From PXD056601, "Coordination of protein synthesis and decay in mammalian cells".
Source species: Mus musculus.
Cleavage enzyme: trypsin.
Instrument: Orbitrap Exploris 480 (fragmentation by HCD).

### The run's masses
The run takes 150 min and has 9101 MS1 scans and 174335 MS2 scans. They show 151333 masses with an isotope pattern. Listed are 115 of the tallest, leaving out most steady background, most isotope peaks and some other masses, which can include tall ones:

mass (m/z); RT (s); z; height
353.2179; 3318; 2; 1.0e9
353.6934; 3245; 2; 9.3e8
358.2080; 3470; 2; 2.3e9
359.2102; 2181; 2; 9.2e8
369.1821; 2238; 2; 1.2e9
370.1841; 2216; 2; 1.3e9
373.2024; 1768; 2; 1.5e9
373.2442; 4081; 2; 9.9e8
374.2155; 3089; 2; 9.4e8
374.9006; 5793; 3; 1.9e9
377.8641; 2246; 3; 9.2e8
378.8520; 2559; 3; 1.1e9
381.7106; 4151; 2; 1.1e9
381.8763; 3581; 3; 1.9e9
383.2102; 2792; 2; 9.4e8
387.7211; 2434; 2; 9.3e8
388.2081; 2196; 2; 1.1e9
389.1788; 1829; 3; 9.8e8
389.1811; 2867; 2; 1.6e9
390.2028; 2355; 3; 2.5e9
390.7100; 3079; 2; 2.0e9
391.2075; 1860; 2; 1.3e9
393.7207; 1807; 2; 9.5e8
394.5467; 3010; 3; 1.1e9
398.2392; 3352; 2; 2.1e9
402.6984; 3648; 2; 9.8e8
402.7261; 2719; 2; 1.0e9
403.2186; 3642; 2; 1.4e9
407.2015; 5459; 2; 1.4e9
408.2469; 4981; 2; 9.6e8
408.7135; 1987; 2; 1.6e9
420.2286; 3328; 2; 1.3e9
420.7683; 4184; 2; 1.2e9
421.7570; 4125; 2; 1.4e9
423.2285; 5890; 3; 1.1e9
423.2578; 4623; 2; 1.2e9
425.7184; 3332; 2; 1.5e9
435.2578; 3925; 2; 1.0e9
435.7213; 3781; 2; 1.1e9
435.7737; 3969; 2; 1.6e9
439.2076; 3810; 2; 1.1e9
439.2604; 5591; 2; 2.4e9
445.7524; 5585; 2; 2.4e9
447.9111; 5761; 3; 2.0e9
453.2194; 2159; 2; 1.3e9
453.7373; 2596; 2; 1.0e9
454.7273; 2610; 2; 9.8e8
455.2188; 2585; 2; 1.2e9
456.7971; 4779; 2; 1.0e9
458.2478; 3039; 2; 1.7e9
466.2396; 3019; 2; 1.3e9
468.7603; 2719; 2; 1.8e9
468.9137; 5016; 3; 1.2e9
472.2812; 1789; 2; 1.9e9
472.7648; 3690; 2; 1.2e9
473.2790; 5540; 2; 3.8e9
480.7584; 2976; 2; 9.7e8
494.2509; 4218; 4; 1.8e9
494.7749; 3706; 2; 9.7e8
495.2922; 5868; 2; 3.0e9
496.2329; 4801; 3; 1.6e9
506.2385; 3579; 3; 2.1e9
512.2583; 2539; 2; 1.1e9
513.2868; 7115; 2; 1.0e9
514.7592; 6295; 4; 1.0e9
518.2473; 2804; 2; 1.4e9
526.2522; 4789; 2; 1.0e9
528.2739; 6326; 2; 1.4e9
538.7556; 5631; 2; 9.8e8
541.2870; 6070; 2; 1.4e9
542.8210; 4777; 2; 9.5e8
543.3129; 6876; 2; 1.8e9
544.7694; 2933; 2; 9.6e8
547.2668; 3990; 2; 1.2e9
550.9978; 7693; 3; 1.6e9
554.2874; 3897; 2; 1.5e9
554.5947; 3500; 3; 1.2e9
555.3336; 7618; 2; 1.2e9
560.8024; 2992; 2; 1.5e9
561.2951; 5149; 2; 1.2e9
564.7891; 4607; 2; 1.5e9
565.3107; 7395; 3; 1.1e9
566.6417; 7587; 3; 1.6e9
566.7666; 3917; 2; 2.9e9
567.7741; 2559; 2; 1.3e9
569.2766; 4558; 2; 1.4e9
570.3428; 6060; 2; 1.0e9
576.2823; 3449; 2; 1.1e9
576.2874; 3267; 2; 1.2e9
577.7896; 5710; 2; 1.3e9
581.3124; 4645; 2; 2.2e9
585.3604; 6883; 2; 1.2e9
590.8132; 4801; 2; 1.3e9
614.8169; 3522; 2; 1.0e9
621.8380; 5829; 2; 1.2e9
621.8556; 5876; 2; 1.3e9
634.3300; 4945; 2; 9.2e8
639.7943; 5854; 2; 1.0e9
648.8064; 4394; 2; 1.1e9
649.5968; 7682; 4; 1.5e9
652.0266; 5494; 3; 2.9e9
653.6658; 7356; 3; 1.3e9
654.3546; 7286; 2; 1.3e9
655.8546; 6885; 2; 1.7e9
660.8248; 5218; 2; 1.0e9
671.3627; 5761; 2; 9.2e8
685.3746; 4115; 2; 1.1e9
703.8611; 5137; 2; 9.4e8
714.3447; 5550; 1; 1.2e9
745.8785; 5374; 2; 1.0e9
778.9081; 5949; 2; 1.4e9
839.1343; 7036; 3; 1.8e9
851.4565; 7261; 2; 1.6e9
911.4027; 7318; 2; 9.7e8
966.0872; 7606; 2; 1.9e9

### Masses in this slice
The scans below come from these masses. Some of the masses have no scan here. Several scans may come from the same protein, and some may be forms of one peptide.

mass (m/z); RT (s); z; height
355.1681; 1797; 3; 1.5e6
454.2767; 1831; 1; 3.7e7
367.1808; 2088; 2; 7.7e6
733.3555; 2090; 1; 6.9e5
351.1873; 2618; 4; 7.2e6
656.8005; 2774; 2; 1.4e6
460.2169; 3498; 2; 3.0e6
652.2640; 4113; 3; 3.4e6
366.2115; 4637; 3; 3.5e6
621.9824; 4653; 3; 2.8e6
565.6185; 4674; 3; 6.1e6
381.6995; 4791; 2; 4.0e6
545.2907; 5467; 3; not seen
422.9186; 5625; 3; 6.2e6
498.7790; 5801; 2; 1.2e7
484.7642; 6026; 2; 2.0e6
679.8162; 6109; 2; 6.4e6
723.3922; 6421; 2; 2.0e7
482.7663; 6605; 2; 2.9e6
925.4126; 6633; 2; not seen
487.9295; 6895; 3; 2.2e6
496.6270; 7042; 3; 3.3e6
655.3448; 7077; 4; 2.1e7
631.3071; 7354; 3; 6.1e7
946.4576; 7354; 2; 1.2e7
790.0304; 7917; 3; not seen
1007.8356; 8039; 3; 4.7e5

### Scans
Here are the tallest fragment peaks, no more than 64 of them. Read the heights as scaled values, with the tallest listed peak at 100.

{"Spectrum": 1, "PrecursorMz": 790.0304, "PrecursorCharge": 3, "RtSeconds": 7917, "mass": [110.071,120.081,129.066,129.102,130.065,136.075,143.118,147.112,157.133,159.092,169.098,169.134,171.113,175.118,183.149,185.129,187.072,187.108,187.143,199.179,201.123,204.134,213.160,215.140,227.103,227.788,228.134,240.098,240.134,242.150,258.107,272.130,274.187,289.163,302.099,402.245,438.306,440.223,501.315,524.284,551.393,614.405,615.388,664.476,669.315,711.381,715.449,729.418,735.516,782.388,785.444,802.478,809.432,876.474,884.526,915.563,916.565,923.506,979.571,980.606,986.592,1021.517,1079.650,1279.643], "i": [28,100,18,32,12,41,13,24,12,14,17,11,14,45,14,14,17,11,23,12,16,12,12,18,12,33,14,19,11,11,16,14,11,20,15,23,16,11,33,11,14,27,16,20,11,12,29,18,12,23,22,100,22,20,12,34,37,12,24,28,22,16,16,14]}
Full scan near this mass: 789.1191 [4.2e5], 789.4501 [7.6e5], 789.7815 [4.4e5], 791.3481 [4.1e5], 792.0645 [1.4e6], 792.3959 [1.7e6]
Fragment ions: none made
Suggested sequence: no reliable match
Some peaks fit a peptide that may have been co-isolated: KPLVIIAEDVDGEALSTLVLNR [z=3] - 175.12 = y1 | 289.16 = y2 | 402.25 = y3 | 438.31 = b4 | 501.32 = y4 | 551.39 = b5 | 664.48 = b6 | 715.45 = y6 | 735.52 = b7 | 802.48 = y7 | 915.56 = y8 | 986.59 = y9

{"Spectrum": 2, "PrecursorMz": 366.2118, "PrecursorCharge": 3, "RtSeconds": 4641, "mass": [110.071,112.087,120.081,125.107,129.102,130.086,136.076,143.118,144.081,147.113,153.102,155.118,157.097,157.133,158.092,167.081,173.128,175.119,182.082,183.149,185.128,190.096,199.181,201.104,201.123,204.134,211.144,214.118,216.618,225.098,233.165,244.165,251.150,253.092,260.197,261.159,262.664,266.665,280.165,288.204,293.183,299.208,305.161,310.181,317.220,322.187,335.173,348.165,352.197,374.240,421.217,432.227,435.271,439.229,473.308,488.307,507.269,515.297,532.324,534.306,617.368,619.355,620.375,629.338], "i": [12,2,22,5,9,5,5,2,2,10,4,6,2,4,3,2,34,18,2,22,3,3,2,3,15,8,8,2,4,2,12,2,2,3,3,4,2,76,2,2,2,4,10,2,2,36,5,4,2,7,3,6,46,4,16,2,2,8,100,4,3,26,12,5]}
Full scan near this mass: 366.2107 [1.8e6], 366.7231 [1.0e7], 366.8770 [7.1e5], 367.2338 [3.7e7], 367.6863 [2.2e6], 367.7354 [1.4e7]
Fragment ions: 110.07 = imm H | 129.10 = y1-H2O | 130.09 = y1-NH3 | 147.11 = y1 | 204.13 = y2 | 216.62 = y4++ | 335.17 = y3 | 352.20 = b3 | 421.22 = b4-H2O | 432.23 = y4 | 439.23 = b4 | 534.31 = b5-H2O
Suggested sequence: TIHSLIPMGK
Conf.: 0.90
Source protein: Lipopolysaccharide-responsive and beige-like anchor protein (Lrba, Q9ESE1)

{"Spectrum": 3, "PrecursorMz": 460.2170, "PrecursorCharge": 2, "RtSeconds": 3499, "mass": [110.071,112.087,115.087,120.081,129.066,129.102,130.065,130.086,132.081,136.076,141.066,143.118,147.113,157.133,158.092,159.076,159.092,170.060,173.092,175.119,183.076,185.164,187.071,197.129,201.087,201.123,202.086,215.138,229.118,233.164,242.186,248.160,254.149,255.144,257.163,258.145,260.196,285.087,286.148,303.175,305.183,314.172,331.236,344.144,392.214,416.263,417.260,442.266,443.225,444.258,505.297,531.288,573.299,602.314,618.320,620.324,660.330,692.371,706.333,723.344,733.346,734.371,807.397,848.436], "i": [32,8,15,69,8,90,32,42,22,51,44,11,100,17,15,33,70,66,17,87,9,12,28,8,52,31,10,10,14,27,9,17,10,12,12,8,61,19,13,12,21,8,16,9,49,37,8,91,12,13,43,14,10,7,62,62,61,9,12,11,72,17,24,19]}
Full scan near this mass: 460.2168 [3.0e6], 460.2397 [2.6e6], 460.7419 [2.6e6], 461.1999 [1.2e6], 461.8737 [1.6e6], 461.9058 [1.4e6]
Fragment ions: 112.09 = imm R-NH3 | 158.09 = y1-NH3 | 159.09 = imm W | 175.12 = y1 | 286.15 = y2-NH3 | 303.18 = y2 | 416.26 = y3 | 531.29 = y4 | 618.32 = y5 | 733.35 = y6
Suggested sequence: WDSDLQR
Conf.: 0.99
Source protein: GPI-anchor transamidase component PIGT (Pigt, Q8BXQ2)
Likely also present: ADLDISGTK [z=2] - 147.11 = y1 | 187.07 = b2 | 248.16 = y2 | 305.18 = y3 | 392.21 = y4 | 505.30 = y5 | 620.32 = y6 | 848.44 = y8

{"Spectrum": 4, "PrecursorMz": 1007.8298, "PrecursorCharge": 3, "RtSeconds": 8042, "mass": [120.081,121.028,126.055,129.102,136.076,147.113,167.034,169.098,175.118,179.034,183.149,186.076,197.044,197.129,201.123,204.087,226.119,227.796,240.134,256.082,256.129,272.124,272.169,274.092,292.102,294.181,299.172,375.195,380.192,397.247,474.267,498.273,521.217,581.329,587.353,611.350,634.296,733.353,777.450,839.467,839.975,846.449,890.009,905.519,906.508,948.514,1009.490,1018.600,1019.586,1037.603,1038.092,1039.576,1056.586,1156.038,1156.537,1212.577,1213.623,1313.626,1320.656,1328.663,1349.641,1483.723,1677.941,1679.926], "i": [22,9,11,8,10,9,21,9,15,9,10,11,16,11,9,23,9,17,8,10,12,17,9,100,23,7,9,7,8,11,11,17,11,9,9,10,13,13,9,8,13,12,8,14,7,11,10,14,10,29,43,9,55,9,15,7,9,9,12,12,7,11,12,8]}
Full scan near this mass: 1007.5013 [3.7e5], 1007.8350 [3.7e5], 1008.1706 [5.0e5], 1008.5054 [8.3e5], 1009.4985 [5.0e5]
Fragment ions: 175.12 = y1 | 186.08 = HexNAc-H2O | 197.13 = b2 | 201.12 = int(VT) | 204.09 = HexNAc | 274.09 = NeuAc-H2O | 292.10 = NeuAc | 397.25 = b4 | 521.22 = y4 | 581.33 = b6 | 634.30 = y5 | 733.35 = y6 | 777.45 = b8 | 839.47 = y15++ | 839.98 = y15++ iso1 | 846.45 = y7 | 890.01 = y16++ | 905.52 = b9 | 1018.60 = b10 | 1037.60 = Y0++ | 1039.58 = y9-NH3 | 1056.59 = y9 | 1677.94 = y15
Suggested sequence: VPVTPSPVQIPILVIAC(+57.02)DR + O-linked sugar of composition HexNAc1Hex1NeuAc2 (+947.323 Da) (site open)
Conf.: 0.90
Source protein: Alpha-1,3-mannosyl-glycoprotein 2-beta-N-acetylglucosaminyltransferase (Mgat1, P27808)

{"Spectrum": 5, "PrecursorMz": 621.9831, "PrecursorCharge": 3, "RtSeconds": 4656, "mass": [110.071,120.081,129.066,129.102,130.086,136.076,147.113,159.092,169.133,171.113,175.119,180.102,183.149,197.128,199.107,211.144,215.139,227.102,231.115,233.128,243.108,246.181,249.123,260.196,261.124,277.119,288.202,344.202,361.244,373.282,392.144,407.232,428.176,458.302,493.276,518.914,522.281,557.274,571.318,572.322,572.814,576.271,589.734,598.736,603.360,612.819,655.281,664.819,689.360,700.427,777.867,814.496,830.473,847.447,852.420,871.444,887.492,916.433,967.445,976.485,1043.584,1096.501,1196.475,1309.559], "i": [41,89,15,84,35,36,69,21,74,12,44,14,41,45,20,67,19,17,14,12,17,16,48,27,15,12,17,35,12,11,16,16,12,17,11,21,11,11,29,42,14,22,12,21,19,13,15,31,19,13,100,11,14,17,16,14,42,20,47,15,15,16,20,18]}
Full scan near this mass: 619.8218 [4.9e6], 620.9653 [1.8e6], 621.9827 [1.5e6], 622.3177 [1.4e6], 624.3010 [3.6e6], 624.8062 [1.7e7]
Fragment ions: 110.07 = imm H | 129.10 = y1-H2O | 130.09 = y1-NH3 | 147.11 = y1 | 183.15 = a2 | 211.14 = b2 | 246.18 = y2 | 518.91 = y14+++ | 557.27 = y9++ | 664.82 = y12++ | 777.87 = y14++ | 847.45 = y7 | 976.49 = y8
Suggested sequence: LPVPEAGSHEEETELVK
Conf.: 0.99
Source protein: Torsin-1A-interacting protein 2 (Tor1aip2, Q8BYU6)
Likely also present: FEDYLNAESR [z=2] - 175.12 = y1 | 277.12 = b2 | 392.14 = b3 | 576.27 = y5 | 689.36 = y6 | 852.42 = y7 | 967.45 = y8

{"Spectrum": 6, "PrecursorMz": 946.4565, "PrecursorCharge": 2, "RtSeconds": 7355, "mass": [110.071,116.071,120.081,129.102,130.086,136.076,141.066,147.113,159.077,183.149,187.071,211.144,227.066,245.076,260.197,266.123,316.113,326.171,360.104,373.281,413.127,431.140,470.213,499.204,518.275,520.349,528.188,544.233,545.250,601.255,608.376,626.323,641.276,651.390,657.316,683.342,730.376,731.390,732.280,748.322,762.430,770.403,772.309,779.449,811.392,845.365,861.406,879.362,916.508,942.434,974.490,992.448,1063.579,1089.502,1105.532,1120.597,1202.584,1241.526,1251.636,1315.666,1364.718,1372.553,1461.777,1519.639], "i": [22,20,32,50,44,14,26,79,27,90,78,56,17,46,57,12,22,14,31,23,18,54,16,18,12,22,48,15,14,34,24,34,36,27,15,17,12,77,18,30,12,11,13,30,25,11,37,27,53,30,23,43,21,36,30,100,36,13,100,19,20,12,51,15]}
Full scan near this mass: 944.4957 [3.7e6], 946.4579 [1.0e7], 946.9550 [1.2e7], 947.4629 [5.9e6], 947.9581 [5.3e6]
Fragment ions: 110.07 = imm H | 120.08 = imm F | 129.10 = y1-H2O | 130.09 = y1-NH3 | 147.11 = y1 | 159.08 = a2 | 183.15 = int(PI-CO) | 187.07 = b2 | 211.14 = int(PI) | 227.07 = int(DE-H2O) | 245.08 = int(DE) | 260.20 = y2 | 266.12 = int(HQ) | 316.11 = b3 | 326.17 = int(DPI) | 360.10 = int(DED) | 373.28 = y3 | 413.13 = b4-H2O | 431.14 = b4 | 470.21 = int(GFHQ) | 520.35 = y4 | 528.19 = b5 | 544.23 = int(FHQM) | 626.32 = y10++ | 641.28 = b6 | 651.39 = y5 | 731.39 = y12++ | 779.45 = y6 | 916.51 = y7 | 1063.58 = y8 | 1120.60 = y9 | 1241.53 = b11 | 1251.64 = y10 | 1364.72 = y11 | 1372.55 = b12 | 1461.78 = y12 | 1519.64 = b13
Suggested sequence: ADEDPIMGFHQMFLLK
Conf.: 0.99
Source protein: Nuclear transport factor 2 (Nutf2, P61971)

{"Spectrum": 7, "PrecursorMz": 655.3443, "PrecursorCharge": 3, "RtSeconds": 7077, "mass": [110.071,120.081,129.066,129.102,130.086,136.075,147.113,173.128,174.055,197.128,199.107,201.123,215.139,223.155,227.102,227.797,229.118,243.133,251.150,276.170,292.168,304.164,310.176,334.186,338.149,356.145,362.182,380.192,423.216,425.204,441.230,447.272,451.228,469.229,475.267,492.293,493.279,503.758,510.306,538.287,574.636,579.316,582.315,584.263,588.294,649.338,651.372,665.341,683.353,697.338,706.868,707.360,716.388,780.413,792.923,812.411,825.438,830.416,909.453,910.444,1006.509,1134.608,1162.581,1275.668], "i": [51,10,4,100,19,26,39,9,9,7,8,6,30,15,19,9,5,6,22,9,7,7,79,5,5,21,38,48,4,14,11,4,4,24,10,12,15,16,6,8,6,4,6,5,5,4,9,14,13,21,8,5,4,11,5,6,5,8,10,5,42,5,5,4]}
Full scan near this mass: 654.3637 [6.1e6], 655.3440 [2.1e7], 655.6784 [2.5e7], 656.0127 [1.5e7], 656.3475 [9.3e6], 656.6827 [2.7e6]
Fragment ions: none made
Suggested sequence: not identified

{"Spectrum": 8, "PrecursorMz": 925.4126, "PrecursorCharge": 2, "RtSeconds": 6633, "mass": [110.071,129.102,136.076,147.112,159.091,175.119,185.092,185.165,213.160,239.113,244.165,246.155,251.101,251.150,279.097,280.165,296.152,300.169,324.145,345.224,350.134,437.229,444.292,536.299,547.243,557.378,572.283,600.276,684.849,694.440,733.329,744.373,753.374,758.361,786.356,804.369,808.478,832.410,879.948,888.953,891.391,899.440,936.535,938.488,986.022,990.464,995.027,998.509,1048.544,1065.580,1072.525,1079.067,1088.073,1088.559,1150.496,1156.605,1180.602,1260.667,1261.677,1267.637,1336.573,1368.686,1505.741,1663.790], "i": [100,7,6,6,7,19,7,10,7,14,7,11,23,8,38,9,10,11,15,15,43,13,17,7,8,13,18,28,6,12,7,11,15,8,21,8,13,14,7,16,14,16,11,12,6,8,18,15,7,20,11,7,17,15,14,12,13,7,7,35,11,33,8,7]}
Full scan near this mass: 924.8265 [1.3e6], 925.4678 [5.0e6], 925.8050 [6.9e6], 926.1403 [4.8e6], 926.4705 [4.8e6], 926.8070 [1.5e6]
Fragment ions: 129.10 = y1-H2O | 147.11 = y1 | 159.09 = imm W | 300.17 = y3-H2O | 547.24 = y5 | 733.33 = y6 | 786.36 = y7-H2O | 804.37 = y7 | 891.39 = y8 | 990.46 = y9 | 1150.50 = y10 | 1336.57 = y11
Suggested sequence: TDPSLWC(+57.02)VSAWNDNGK
Conf.: 0.90
Source protein: Alpha-1,3-mannosyl-glycoprotein 2-beta-N-acetylglucosaminyltransferase (Mgat1, P27808)

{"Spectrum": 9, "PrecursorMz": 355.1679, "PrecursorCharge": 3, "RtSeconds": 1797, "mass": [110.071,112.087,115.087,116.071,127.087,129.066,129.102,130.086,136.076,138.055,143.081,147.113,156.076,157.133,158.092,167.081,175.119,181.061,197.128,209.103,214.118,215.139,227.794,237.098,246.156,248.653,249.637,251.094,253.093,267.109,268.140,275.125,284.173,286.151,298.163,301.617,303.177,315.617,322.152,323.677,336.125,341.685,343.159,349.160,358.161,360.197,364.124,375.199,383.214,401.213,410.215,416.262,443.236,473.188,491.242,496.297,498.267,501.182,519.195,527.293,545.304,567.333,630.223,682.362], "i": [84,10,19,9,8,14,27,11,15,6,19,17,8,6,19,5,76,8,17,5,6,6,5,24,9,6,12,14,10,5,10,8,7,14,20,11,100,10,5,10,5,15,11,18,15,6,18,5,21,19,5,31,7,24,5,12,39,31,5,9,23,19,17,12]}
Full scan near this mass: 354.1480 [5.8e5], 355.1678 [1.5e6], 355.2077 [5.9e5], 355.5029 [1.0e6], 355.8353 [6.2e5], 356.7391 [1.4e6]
Fragment ions: 110.07 = imm H | 112.09 = imm R-NH3 | 129.07 = int(GA) | 158.09 = y1-NH3 | 175.12 = y1 | 246.16 = y2 | 251.09 = b4-H2O++ | 253.09 = int(DH) | 267.11 = int(HE) | 275.13 = int(HH) | 286.15 = y3-NH3 | 303.18 = y3 | 315.62 = b5-H2O++ | 341.69 = y6++ | 364.12 = b3-H2O | 401.21 = y7-H2O++ | 410.22 = y7++ | 416.26 = y4 | 501.18 = b4-H2O | 519.20 = b4 | 527.29 = y5-H2O | 545.30 = y5 | 630.22 = b5-H2O | 682.36 = y6
Suggested sequence: EDHHEIGAR
Conf.: 0.99
Source protein: Torsin-1A-interacting protein 2 (Tor1aip2, Q8BYU6)

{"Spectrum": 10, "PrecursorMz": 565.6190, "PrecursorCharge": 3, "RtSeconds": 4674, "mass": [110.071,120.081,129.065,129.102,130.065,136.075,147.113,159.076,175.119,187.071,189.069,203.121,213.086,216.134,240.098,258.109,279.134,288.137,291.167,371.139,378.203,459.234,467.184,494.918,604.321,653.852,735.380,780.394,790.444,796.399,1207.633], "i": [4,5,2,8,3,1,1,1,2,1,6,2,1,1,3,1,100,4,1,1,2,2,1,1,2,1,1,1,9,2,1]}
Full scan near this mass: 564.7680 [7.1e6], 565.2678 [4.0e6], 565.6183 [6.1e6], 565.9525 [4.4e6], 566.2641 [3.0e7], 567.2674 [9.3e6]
Fragment ions: 136.08 = imm Y | 175.12 = y1 | 240.10 = b2-H2O | 258.11 = b2 | 371.14 = b3-H2O | 604.32 = y10++ | 653.85 = y11++ | 790.44 = y6 | 1207.63 = y10
Suggested sequence: EQMVDSSKPELLYR
Conf.: 0.90
Source protein: Alpha-1,3-mannosyl-glycoprotein 2-beta-N-acetylglucosaminyltransferase (Mgat1, P27808)

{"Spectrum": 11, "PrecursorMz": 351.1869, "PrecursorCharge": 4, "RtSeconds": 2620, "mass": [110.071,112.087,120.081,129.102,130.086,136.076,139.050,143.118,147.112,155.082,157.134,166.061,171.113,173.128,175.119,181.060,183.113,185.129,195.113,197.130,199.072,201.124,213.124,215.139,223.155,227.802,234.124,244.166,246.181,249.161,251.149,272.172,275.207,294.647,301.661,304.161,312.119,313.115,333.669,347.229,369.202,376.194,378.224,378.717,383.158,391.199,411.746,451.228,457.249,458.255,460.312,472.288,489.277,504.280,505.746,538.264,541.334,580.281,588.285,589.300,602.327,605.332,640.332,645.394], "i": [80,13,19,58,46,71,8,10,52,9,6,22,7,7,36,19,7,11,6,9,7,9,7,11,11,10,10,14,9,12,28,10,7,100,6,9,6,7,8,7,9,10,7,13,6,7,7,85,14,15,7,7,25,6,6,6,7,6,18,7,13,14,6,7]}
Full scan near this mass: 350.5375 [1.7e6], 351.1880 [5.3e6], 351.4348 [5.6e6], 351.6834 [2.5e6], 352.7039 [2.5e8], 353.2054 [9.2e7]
Fragment ions: 129.10 = y1-H2O | 130.09 = y1-NH3 | 147.11 = y1 | 197.13 = b2 | 246.18 = y2 | 457.25 = b4
Suggested sequence: VPM(+15.99)ITPDLESGVK
Conf.: 0.90
Source protein: Plexin-A2 (Plxna2, P70207)

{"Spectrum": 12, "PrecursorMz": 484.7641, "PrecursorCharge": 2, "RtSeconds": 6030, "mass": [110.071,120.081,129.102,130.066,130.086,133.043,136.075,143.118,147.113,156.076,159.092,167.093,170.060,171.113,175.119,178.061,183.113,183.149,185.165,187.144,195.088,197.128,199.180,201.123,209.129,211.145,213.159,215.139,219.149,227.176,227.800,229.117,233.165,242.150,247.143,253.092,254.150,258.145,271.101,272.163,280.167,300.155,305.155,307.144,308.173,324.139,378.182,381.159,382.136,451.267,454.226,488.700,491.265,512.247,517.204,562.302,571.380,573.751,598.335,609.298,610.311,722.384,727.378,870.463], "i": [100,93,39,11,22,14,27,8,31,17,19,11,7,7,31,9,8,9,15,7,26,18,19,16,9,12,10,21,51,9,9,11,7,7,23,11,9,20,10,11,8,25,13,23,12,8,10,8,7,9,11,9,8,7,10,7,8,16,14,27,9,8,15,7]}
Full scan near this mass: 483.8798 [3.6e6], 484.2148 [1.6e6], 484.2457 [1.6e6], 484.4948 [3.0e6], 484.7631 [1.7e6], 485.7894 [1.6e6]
Fragment ions: none made
Suggested sequence: unassigned

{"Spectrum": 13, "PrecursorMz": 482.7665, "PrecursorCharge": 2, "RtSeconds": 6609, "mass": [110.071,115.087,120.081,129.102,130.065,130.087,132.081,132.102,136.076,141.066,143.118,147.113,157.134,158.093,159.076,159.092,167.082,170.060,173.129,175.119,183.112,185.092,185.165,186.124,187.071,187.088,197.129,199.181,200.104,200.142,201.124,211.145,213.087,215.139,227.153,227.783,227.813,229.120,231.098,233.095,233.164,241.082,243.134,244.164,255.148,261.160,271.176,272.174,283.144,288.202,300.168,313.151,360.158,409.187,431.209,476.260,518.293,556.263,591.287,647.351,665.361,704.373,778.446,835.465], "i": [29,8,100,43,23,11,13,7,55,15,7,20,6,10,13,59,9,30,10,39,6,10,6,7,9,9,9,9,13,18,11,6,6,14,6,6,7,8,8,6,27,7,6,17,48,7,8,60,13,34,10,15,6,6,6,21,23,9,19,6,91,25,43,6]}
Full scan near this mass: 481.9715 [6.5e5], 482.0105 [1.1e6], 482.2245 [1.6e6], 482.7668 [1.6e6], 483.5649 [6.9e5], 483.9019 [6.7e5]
Fragment ions: 120.08 = imm F | 158.09 = y1-NH3 | 159.09 = imm W | 175.12 = y1 | 213.09 = int(TE-H2O) | 215.14 = int(EI-CO) | 231.10 = int(TE) | 233.16 = int(LF-CO) | 243.13 = int(EI) | 261.16 = int(LF) | 271.18 = y2-NH3 | 272.17 = a2 | 288.20 = y2 | 300.17 = b2 | 518.29 = y4 | 647.35 = y5-H2O | 665.36 = y5 | 778.45 = y6
Suggested sequence: WLFTEIR
Conf.: 0.99
Source protein: Lipopolysaccharide-responsive and beige-like anchor protein (Lrba, Q9ESE1)

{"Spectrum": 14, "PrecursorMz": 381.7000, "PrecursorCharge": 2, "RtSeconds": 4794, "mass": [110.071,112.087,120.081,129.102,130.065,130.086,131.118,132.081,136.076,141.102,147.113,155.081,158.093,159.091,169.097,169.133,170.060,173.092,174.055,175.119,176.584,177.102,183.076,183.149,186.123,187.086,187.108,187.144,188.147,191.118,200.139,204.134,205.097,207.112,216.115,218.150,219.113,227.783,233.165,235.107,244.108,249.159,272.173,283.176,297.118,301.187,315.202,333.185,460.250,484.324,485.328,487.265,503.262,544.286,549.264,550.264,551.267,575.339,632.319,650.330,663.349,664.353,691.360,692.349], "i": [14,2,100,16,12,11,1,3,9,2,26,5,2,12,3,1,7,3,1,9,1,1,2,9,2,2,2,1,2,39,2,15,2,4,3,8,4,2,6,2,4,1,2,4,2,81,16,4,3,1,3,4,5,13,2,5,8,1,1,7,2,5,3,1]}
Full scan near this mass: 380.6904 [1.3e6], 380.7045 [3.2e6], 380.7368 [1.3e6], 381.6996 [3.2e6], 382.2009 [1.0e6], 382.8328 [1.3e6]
Fragment ions: 120.08 = imm F | 129.10 = y1-H2O | 130.09 = y1-NH3 | 147.11 = y1 | 155.08 = int(PG) | 159.09 = imm W | 177.10 = int(FG-CO) | 186.12 = y2-H2O | 187.11 = y2-NH3 | 191.12 = a2 | 204.13 = y2 | 205.10 = int(FG) | 219.11 = b2 | 244.11 = int(GW) | 283.18 = y3-H2O | 301.19 = y3 | 487.27 = y4 | 544.29 = y5 | 691.36 = y6
Suggested sequence: AFGWPGK
Conf.: 0.99
Source protein: Sodium-coupled neutral amino acid transporter 4 (Slc38a4, Q8R1S9)

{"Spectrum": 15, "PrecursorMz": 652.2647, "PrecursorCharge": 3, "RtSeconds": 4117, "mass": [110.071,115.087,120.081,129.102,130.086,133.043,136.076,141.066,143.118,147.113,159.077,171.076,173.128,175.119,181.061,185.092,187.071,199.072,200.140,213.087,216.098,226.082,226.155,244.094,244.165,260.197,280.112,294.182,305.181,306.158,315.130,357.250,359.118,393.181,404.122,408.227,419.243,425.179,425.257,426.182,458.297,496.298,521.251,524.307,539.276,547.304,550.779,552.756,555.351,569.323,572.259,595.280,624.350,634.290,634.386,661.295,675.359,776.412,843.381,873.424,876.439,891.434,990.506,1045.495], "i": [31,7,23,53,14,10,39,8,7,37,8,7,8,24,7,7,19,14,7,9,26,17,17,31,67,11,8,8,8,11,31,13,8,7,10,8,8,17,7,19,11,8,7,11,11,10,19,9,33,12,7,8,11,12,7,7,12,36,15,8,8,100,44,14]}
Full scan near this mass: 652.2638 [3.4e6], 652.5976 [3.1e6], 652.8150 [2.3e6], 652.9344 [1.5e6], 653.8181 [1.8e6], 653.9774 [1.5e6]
Fragment ions: none made
Suggested sequence: no confident match
Some peaks fit a peptide that may have been co-isolated: ADQVDTQQLMR [z=2] - 175.12 = y1 | 187.07 = b2 | 306.16 = y2 | 315.13 = b3 | 419.24 = y3 | 547.30 = y4 | 675.36 = y5 | 776.41 = y6 | 891.43 = y7 | 990.51 = y8

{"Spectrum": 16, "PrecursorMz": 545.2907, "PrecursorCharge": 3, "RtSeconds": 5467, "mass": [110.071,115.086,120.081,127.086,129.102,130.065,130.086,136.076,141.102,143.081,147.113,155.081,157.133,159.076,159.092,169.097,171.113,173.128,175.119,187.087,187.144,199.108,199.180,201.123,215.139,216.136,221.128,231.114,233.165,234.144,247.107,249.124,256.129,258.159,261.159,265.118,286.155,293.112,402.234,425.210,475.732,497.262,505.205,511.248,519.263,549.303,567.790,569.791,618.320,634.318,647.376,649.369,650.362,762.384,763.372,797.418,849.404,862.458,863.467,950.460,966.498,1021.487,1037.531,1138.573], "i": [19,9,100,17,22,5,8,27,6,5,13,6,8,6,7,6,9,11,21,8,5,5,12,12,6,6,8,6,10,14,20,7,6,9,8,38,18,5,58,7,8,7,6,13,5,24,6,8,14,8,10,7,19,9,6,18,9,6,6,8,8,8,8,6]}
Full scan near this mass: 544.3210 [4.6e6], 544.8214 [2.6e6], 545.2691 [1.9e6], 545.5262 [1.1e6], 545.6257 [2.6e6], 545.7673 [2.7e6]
Fragment ions: 110.07 = imm H | 120.08 = imm F | 159.09 = imm W | 175.12 = y1 | 258.16 = a2 | 286.16 = b2 | 519.26 = y9++ | 569.79 = y10++ | 618.32 = y11++ | 647.38 = y5 | 650.36 = b6-H2O | 966.50 = y8 | 1037.53 = y9 | 1138.57 = y10
Suggested sequence: VWLPTAGFDHHVVR
Conf.: 0.99
Source protein: Phosphatidylinositol 4-kinase beta (Pi4kb, Q8BKC8)
Likely also present: AAGAGNEAAALFLATSGAHANHR [z=4] - 143.08 = b2 | 497.26 = y4 | 634.32 = y5 | 849.40 = y8 | 950.46 = y9 | 1021.49 = y10

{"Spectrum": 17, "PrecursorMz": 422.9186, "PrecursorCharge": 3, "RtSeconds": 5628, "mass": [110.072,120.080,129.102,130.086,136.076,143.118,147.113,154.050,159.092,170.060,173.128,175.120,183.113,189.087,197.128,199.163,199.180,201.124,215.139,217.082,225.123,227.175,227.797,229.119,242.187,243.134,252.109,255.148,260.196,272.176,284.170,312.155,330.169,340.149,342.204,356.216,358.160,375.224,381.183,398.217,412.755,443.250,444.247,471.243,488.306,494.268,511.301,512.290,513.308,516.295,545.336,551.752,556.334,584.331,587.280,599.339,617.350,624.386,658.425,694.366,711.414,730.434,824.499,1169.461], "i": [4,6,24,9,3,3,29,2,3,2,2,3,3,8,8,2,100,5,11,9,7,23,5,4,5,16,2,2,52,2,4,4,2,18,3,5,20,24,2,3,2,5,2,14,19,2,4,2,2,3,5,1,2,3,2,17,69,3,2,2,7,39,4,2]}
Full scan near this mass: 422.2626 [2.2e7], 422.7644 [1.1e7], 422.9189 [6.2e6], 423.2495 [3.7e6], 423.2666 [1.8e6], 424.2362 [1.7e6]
Fragment ions: 110.07 = imm H | 129.10 = y1-H2O | 130.09 = y1-NH3 | 147.11 = y1 | 199.18 = a2 | 227.18 = b2 | 284.17 = y2 | 356.22 = y6++ | 381.18 = y3-NH3 | 398.22 = y3 | 412.76 = y7++ | 443.25 = b4 | 494.27 = y4-NH3 | 511.30 = y4 | 556.33 = b5 | 624.39 = y5 | 711.41 = y6 | 824.50 = y7
Suggested sequence: LISELSLLNHK
Conf.: 0.99
Source protein: Phosphatidylinositol 4-kinase beta (Pi4kb, Q8BKC8)
Likely also present: LLEIDLK [z=2] - 260.20 = y2 | 375.22 = y3 | 488.31 = y4 | 584.33 = b5 | 617.35 = y5 | 730.43 = y6

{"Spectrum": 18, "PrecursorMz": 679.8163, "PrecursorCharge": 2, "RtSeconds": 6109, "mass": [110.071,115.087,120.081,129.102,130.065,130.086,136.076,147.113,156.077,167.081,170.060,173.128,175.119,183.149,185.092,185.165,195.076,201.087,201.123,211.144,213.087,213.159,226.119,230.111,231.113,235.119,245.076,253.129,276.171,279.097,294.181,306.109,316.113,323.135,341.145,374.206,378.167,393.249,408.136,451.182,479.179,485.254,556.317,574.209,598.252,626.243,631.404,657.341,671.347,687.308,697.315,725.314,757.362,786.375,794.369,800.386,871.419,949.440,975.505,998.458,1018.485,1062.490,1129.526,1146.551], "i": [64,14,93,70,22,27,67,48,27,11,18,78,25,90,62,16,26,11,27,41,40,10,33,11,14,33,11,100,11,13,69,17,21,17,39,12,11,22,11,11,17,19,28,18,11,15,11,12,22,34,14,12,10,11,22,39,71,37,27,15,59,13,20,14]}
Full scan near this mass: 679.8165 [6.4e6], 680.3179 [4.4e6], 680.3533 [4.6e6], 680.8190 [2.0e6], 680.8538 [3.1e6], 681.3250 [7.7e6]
Fragment ions: 120.08 = imm F | 129.10 = y1-H2O | 130.09 = y1-NH3 | 136.08 = imm Y | 147.11 = y1 | 185.09 = a2 | 195.08 = b2-H2O | 201.09 = int(AE) | 213.09 = b2 | 226.12 = int(PQ) | 245.08 = int(ED) | 276.17 = y2-H2O | 279.10 = int(DY) | 294.18 = y2 | 316.11 = int(AED) | 323.14 = b3-H2O | 341.15 = b3 | 378.17 = int(DYV) | 393.25 = y3 | 479.18 = int(AEDY) | 556.32 = y4 | 800.39 = y6 | 871.42 = y7 | 1018.49 = y8 | 1129.53 = y9-NH3 | 1146.55 = y9
Suggested sequence: DPQFAEDYVFK
Conf.: 0.99
Source protein: 5'-3' exoribonuclease 2 (Xrn2, Q9DBR1)

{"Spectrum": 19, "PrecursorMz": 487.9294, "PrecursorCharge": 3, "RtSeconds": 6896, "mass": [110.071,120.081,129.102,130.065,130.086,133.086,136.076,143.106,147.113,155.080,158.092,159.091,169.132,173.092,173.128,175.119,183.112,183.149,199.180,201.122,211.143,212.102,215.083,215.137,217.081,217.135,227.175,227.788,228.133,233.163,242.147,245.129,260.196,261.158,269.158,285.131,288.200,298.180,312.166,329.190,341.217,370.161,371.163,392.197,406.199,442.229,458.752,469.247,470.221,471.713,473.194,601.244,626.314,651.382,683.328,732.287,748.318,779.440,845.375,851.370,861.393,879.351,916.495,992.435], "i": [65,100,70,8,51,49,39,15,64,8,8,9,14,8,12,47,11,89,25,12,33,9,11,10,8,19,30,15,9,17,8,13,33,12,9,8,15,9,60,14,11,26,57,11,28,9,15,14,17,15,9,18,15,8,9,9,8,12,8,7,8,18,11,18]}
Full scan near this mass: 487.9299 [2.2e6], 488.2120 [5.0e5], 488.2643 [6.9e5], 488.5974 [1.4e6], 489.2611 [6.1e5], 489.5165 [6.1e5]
Compared with scan 6, the neutral mass is about 430.13 Da lighter. The peaks in common include that scan's y1, y2, y5, y6, y7 and y10++. Shifted by that mass: scan 6's b6 to 211.14 (b2 here).
Fragment ions: 110.07 = imm H | 120.08 = imm F | 129.10 = y1-H2O | 130.09 = y1-NH3 | 147.11 = y1 | 183.15 = a2 | 211.14 = b2 | 260.20 = y2 | 392.20 = int(MFL) | 406.20 = b7++ | 458.75 = y7++ | 471.71 = b8++ | 473.19 = int(MGFH) | 626.31 = y10++ | 651.38 = y5 | 683.33 = b6 | 779.44 = y6 | 916.50 = y7
Suggested sequence: PIMGFHQMFLLK
Conf.: 0.99
Source protein: Nuclear transport factor 2 (Nutf2, P61971)

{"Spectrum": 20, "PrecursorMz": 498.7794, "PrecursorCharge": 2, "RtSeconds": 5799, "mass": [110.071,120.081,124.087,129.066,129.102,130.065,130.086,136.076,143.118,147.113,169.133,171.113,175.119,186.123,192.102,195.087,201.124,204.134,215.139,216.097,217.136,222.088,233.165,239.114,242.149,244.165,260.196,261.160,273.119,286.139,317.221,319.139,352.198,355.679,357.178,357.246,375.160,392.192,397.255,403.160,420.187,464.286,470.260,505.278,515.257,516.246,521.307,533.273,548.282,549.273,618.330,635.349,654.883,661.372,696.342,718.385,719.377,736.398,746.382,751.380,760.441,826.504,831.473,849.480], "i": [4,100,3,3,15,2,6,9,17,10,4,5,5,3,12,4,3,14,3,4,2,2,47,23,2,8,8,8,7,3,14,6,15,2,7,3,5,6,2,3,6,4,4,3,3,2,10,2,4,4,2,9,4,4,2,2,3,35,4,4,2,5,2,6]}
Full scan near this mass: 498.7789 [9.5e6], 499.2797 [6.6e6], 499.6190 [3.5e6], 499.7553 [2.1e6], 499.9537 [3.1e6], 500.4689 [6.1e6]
Fragment ions: 120.08 = imm F | 129.10 = y1-H2O | 130.09 = y1-NH3 | 143.12 = int(LG-CO) | 147.11 = y1 | 171.11 = int(LG) | 186.12 = y2-H2O | 204.13 = y2 | 215.14 = int(LT) | 216.10 = int(TN) | 233.17 = a2 | 261.16 = b2 | 273.12 = int(TNG) | 317.22 = y3 | 319.14 = int(NGF) | 420.19 = int(TNGF) | 464.29 = y4 | 505.28 = a5 | 515.26 = b5-H2O | 516.25 = b5-NH3 | 521.31 = y5 | 533.27 = b5 | 618.33 = y6-NH3 | 635.35 = y6 | 718.39 = y7-H2O | 719.38 = y7-NH3 | 736.40 = y7 | 831.47 = y8-H2O | 849.48 = y8
Suggested sequence: FLTNGFLGK
Conf.: 0.99
Source protein: Sodium-coupled neutral amino acid transporter 4 (Slc38a4, Q8R1S9)

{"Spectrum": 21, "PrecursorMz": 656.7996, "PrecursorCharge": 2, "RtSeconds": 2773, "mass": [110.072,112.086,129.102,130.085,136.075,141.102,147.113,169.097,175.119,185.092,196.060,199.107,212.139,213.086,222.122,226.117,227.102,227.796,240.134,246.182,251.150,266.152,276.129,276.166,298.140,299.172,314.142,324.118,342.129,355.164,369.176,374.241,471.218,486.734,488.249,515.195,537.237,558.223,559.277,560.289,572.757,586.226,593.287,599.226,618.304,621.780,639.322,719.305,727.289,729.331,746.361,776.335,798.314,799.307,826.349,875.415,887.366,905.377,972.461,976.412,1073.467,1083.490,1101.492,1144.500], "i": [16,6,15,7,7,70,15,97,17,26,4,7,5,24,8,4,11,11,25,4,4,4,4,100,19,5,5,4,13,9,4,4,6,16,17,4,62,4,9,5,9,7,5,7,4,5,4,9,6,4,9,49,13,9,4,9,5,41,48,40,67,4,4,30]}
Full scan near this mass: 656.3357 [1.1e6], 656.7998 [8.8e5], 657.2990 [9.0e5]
Fragment ions: 112.09 = imm R-NH3 | 141.10 = a2 | 169.10 = b2 | 175.12 = y1 | 185.09 = int(PD-CO) | 212.14 = a3 | 213.09 = int(PD) | 222.12 = b3-H2O | 240.13 = b3 | 266.15 = int(PAP) | 276.17 = y2 | 298.14 = int(PAE) | 355.16 = int(PAEG) | 369.18 = int(APAE) | 471.22 = y4-NH3 | 488.25 = y4 | 537.24 = y10++ | 559.28 = y5 | 572.76 = y11++ | 586.23 = int(PAEGC(+57.02)A) | 776.34 = y7 | 887.37 = y8-H2O | 905.38 = y8 | 976.41 = y9 | 1073.47 = y10 | 1144.50 = y11
Suggested sequence: APAPAEGC(+57.02)APDTR
Conf.: 0.99
Source protein: E3 ubiquitin-protein ligase RNF149 (Rnf149, Q3U2C5)

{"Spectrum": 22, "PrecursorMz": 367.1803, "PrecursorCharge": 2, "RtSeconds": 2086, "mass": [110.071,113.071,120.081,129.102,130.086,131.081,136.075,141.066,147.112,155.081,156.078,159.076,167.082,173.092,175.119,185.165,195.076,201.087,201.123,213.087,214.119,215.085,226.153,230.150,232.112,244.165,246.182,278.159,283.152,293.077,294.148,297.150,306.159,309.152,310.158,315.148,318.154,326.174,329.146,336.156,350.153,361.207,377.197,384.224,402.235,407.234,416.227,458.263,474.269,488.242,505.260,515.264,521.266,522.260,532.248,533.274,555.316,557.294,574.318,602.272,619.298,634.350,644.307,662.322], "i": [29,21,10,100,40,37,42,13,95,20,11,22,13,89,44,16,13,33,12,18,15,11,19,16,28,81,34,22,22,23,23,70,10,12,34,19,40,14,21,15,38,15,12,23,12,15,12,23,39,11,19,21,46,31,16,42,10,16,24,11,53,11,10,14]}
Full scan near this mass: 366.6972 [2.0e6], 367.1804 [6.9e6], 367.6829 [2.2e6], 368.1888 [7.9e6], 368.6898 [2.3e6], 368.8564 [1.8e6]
Fragment ions: 129.10 = y1-H2O | 130.09 = y1-NH3 | 147.11 = y1 | 173.09 = a2 | 201.09 = b2 | 226.15 = y2-H2O | 244.17 = y2 | 384.22 = y4-H2O | 402.24 = y4 | 515.26 = y5-H2O | 533.27 = y5 | 644.31 = y6-H2O | 662.32 = y6
Suggested sequence: AEMGTPK
Conf.: 0.99
Source protein: Exosome complex exonuclease RRP42 (Exosc7, Q9D0M0)

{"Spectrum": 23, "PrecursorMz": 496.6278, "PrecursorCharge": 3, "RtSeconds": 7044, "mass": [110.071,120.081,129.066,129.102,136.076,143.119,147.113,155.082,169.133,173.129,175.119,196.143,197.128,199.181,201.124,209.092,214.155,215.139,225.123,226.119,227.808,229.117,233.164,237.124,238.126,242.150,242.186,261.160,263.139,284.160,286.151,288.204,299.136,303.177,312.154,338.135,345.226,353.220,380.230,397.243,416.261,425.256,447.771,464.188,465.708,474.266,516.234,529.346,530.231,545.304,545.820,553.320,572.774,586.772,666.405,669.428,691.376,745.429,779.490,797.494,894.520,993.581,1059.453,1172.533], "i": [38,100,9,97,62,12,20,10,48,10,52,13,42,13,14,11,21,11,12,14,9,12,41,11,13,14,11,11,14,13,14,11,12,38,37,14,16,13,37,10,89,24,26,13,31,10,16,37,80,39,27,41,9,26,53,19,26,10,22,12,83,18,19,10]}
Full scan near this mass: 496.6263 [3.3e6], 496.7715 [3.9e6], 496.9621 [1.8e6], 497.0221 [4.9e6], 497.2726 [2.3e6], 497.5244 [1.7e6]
Fragment ions: 110.07 = imm H | 175.12 = y1 | 214.16 = a2 | 225.12 = b2-NH3 | 242.15 = b2 | 288.20 = y2 | 312.15 = int(PVD) | 353.22 = int(GVPV) | 380.23 = b4-H2O | 397.24 = y10+++ | 425.26 = y3 | 545.82 = y9++ | 553.32 = y4 | 666.41 = y5 | 691.38 = b7-H2O | 779.49 = y6 | 894.52 = y7 | 993.58 = y8
Suggested sequence: QLGVPVDILQHLR
Conf.: 0.99
Source protein: 1600012F09Rik protein (Yae1d1, Q5XK20)

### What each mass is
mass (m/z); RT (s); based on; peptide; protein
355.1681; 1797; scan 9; EDHHEIGAR; Tor1aip2
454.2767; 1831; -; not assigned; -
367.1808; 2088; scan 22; AEMGTPK; Exosc7
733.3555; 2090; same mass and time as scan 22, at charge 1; AEMGTPK; Exosc7
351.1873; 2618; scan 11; VPM(+15.99)ITPDLESGVK; Plxna2
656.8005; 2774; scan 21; APAPAEGC(+57.02)APDTR; Rnf149
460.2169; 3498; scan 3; WDSDLQR; Pigt
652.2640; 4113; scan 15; not assigned; -
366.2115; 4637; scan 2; TIHSLIPMGK; Lrba
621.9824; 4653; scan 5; LPVPEAGSHEEETELVK; Tor1aip2
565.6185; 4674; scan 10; EQMVDSSKPELLYR; Mgat1
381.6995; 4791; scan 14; AFGWPGK; Slc38a4
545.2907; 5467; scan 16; VWLPTAGFDHHVVR; Pi4kb
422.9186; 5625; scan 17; LISELSLLNHK; Pi4kb
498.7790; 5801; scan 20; FLTNGFLGK; Slc38a4
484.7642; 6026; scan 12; not assigned; -
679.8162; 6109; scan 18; DPQFAEDYVFK; Xrn2
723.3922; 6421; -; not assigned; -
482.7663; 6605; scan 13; WLFTEIR; Lrba
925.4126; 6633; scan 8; TDPSLWC(+57.02)VSAWNDNGK; Mgat1
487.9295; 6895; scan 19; PIMGFHQMFLLK; Nutf2
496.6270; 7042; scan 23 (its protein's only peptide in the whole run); QLGVPVDILQHLR; Yae1d1 (rests on one peptide)
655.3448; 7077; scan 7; not assigned; -
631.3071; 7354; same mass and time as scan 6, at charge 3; ADEDPIMGFHQMFLLK; Nutf2
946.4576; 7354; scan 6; ADEDPIMGFHQMFLLK; Nutf2
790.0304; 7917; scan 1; not assigned; -
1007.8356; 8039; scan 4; VPVTPSPVQIPILVIAC(+57.02)DR and O-linked sugar of composition HexNAc1Hex1NeuAc2 (+947.323 Da), position not fixed by the fragments; Mgat1

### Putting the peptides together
- Scans 2 and 13: 2 peptides of Lipopolysaccharide-responsive and beige-like anchor protein (Lrba, Q9ESE1). These scans cover residues 1473-1482 and 2126-2132 of its 2856 residues.
- Scans 4, 8 and 10: 3 peptides of Alpha-1,3-mannosyl-glycoprotein 2-beta-N-acetylglucosaminyltransferase (Mgat1, P27808). These scans cover residues 99-117 and 233-262 of its 447 residues.
- Scans 5 and 9: 2 peptides of Torsin-1A-interacting protein 2 (Tor1aip2, Q8BYU6). These scans cover residues 62-70 and 213-229 of its 502 residues.
- Scans 6 and 19: 2 peptides of Nuclear transport factor 2 (Nutf2, P61971). These scans cover residues 91-106 of its 127 residues.
- Scans 14 and 20: 2 peptides of Sodium-coupled neutral amino acid transporter 4 (Slc38a4, Q8R1S9). These scans cover residues 52-60 and 145-151 of its 547 residues.
- Scans 16 and 17: 2 peptides of Phosphatidylinositol 4-kinase beta (Pi4kb, Q8BKC8). These scans cover residues 352-362 and 367-380 of its 816 residues.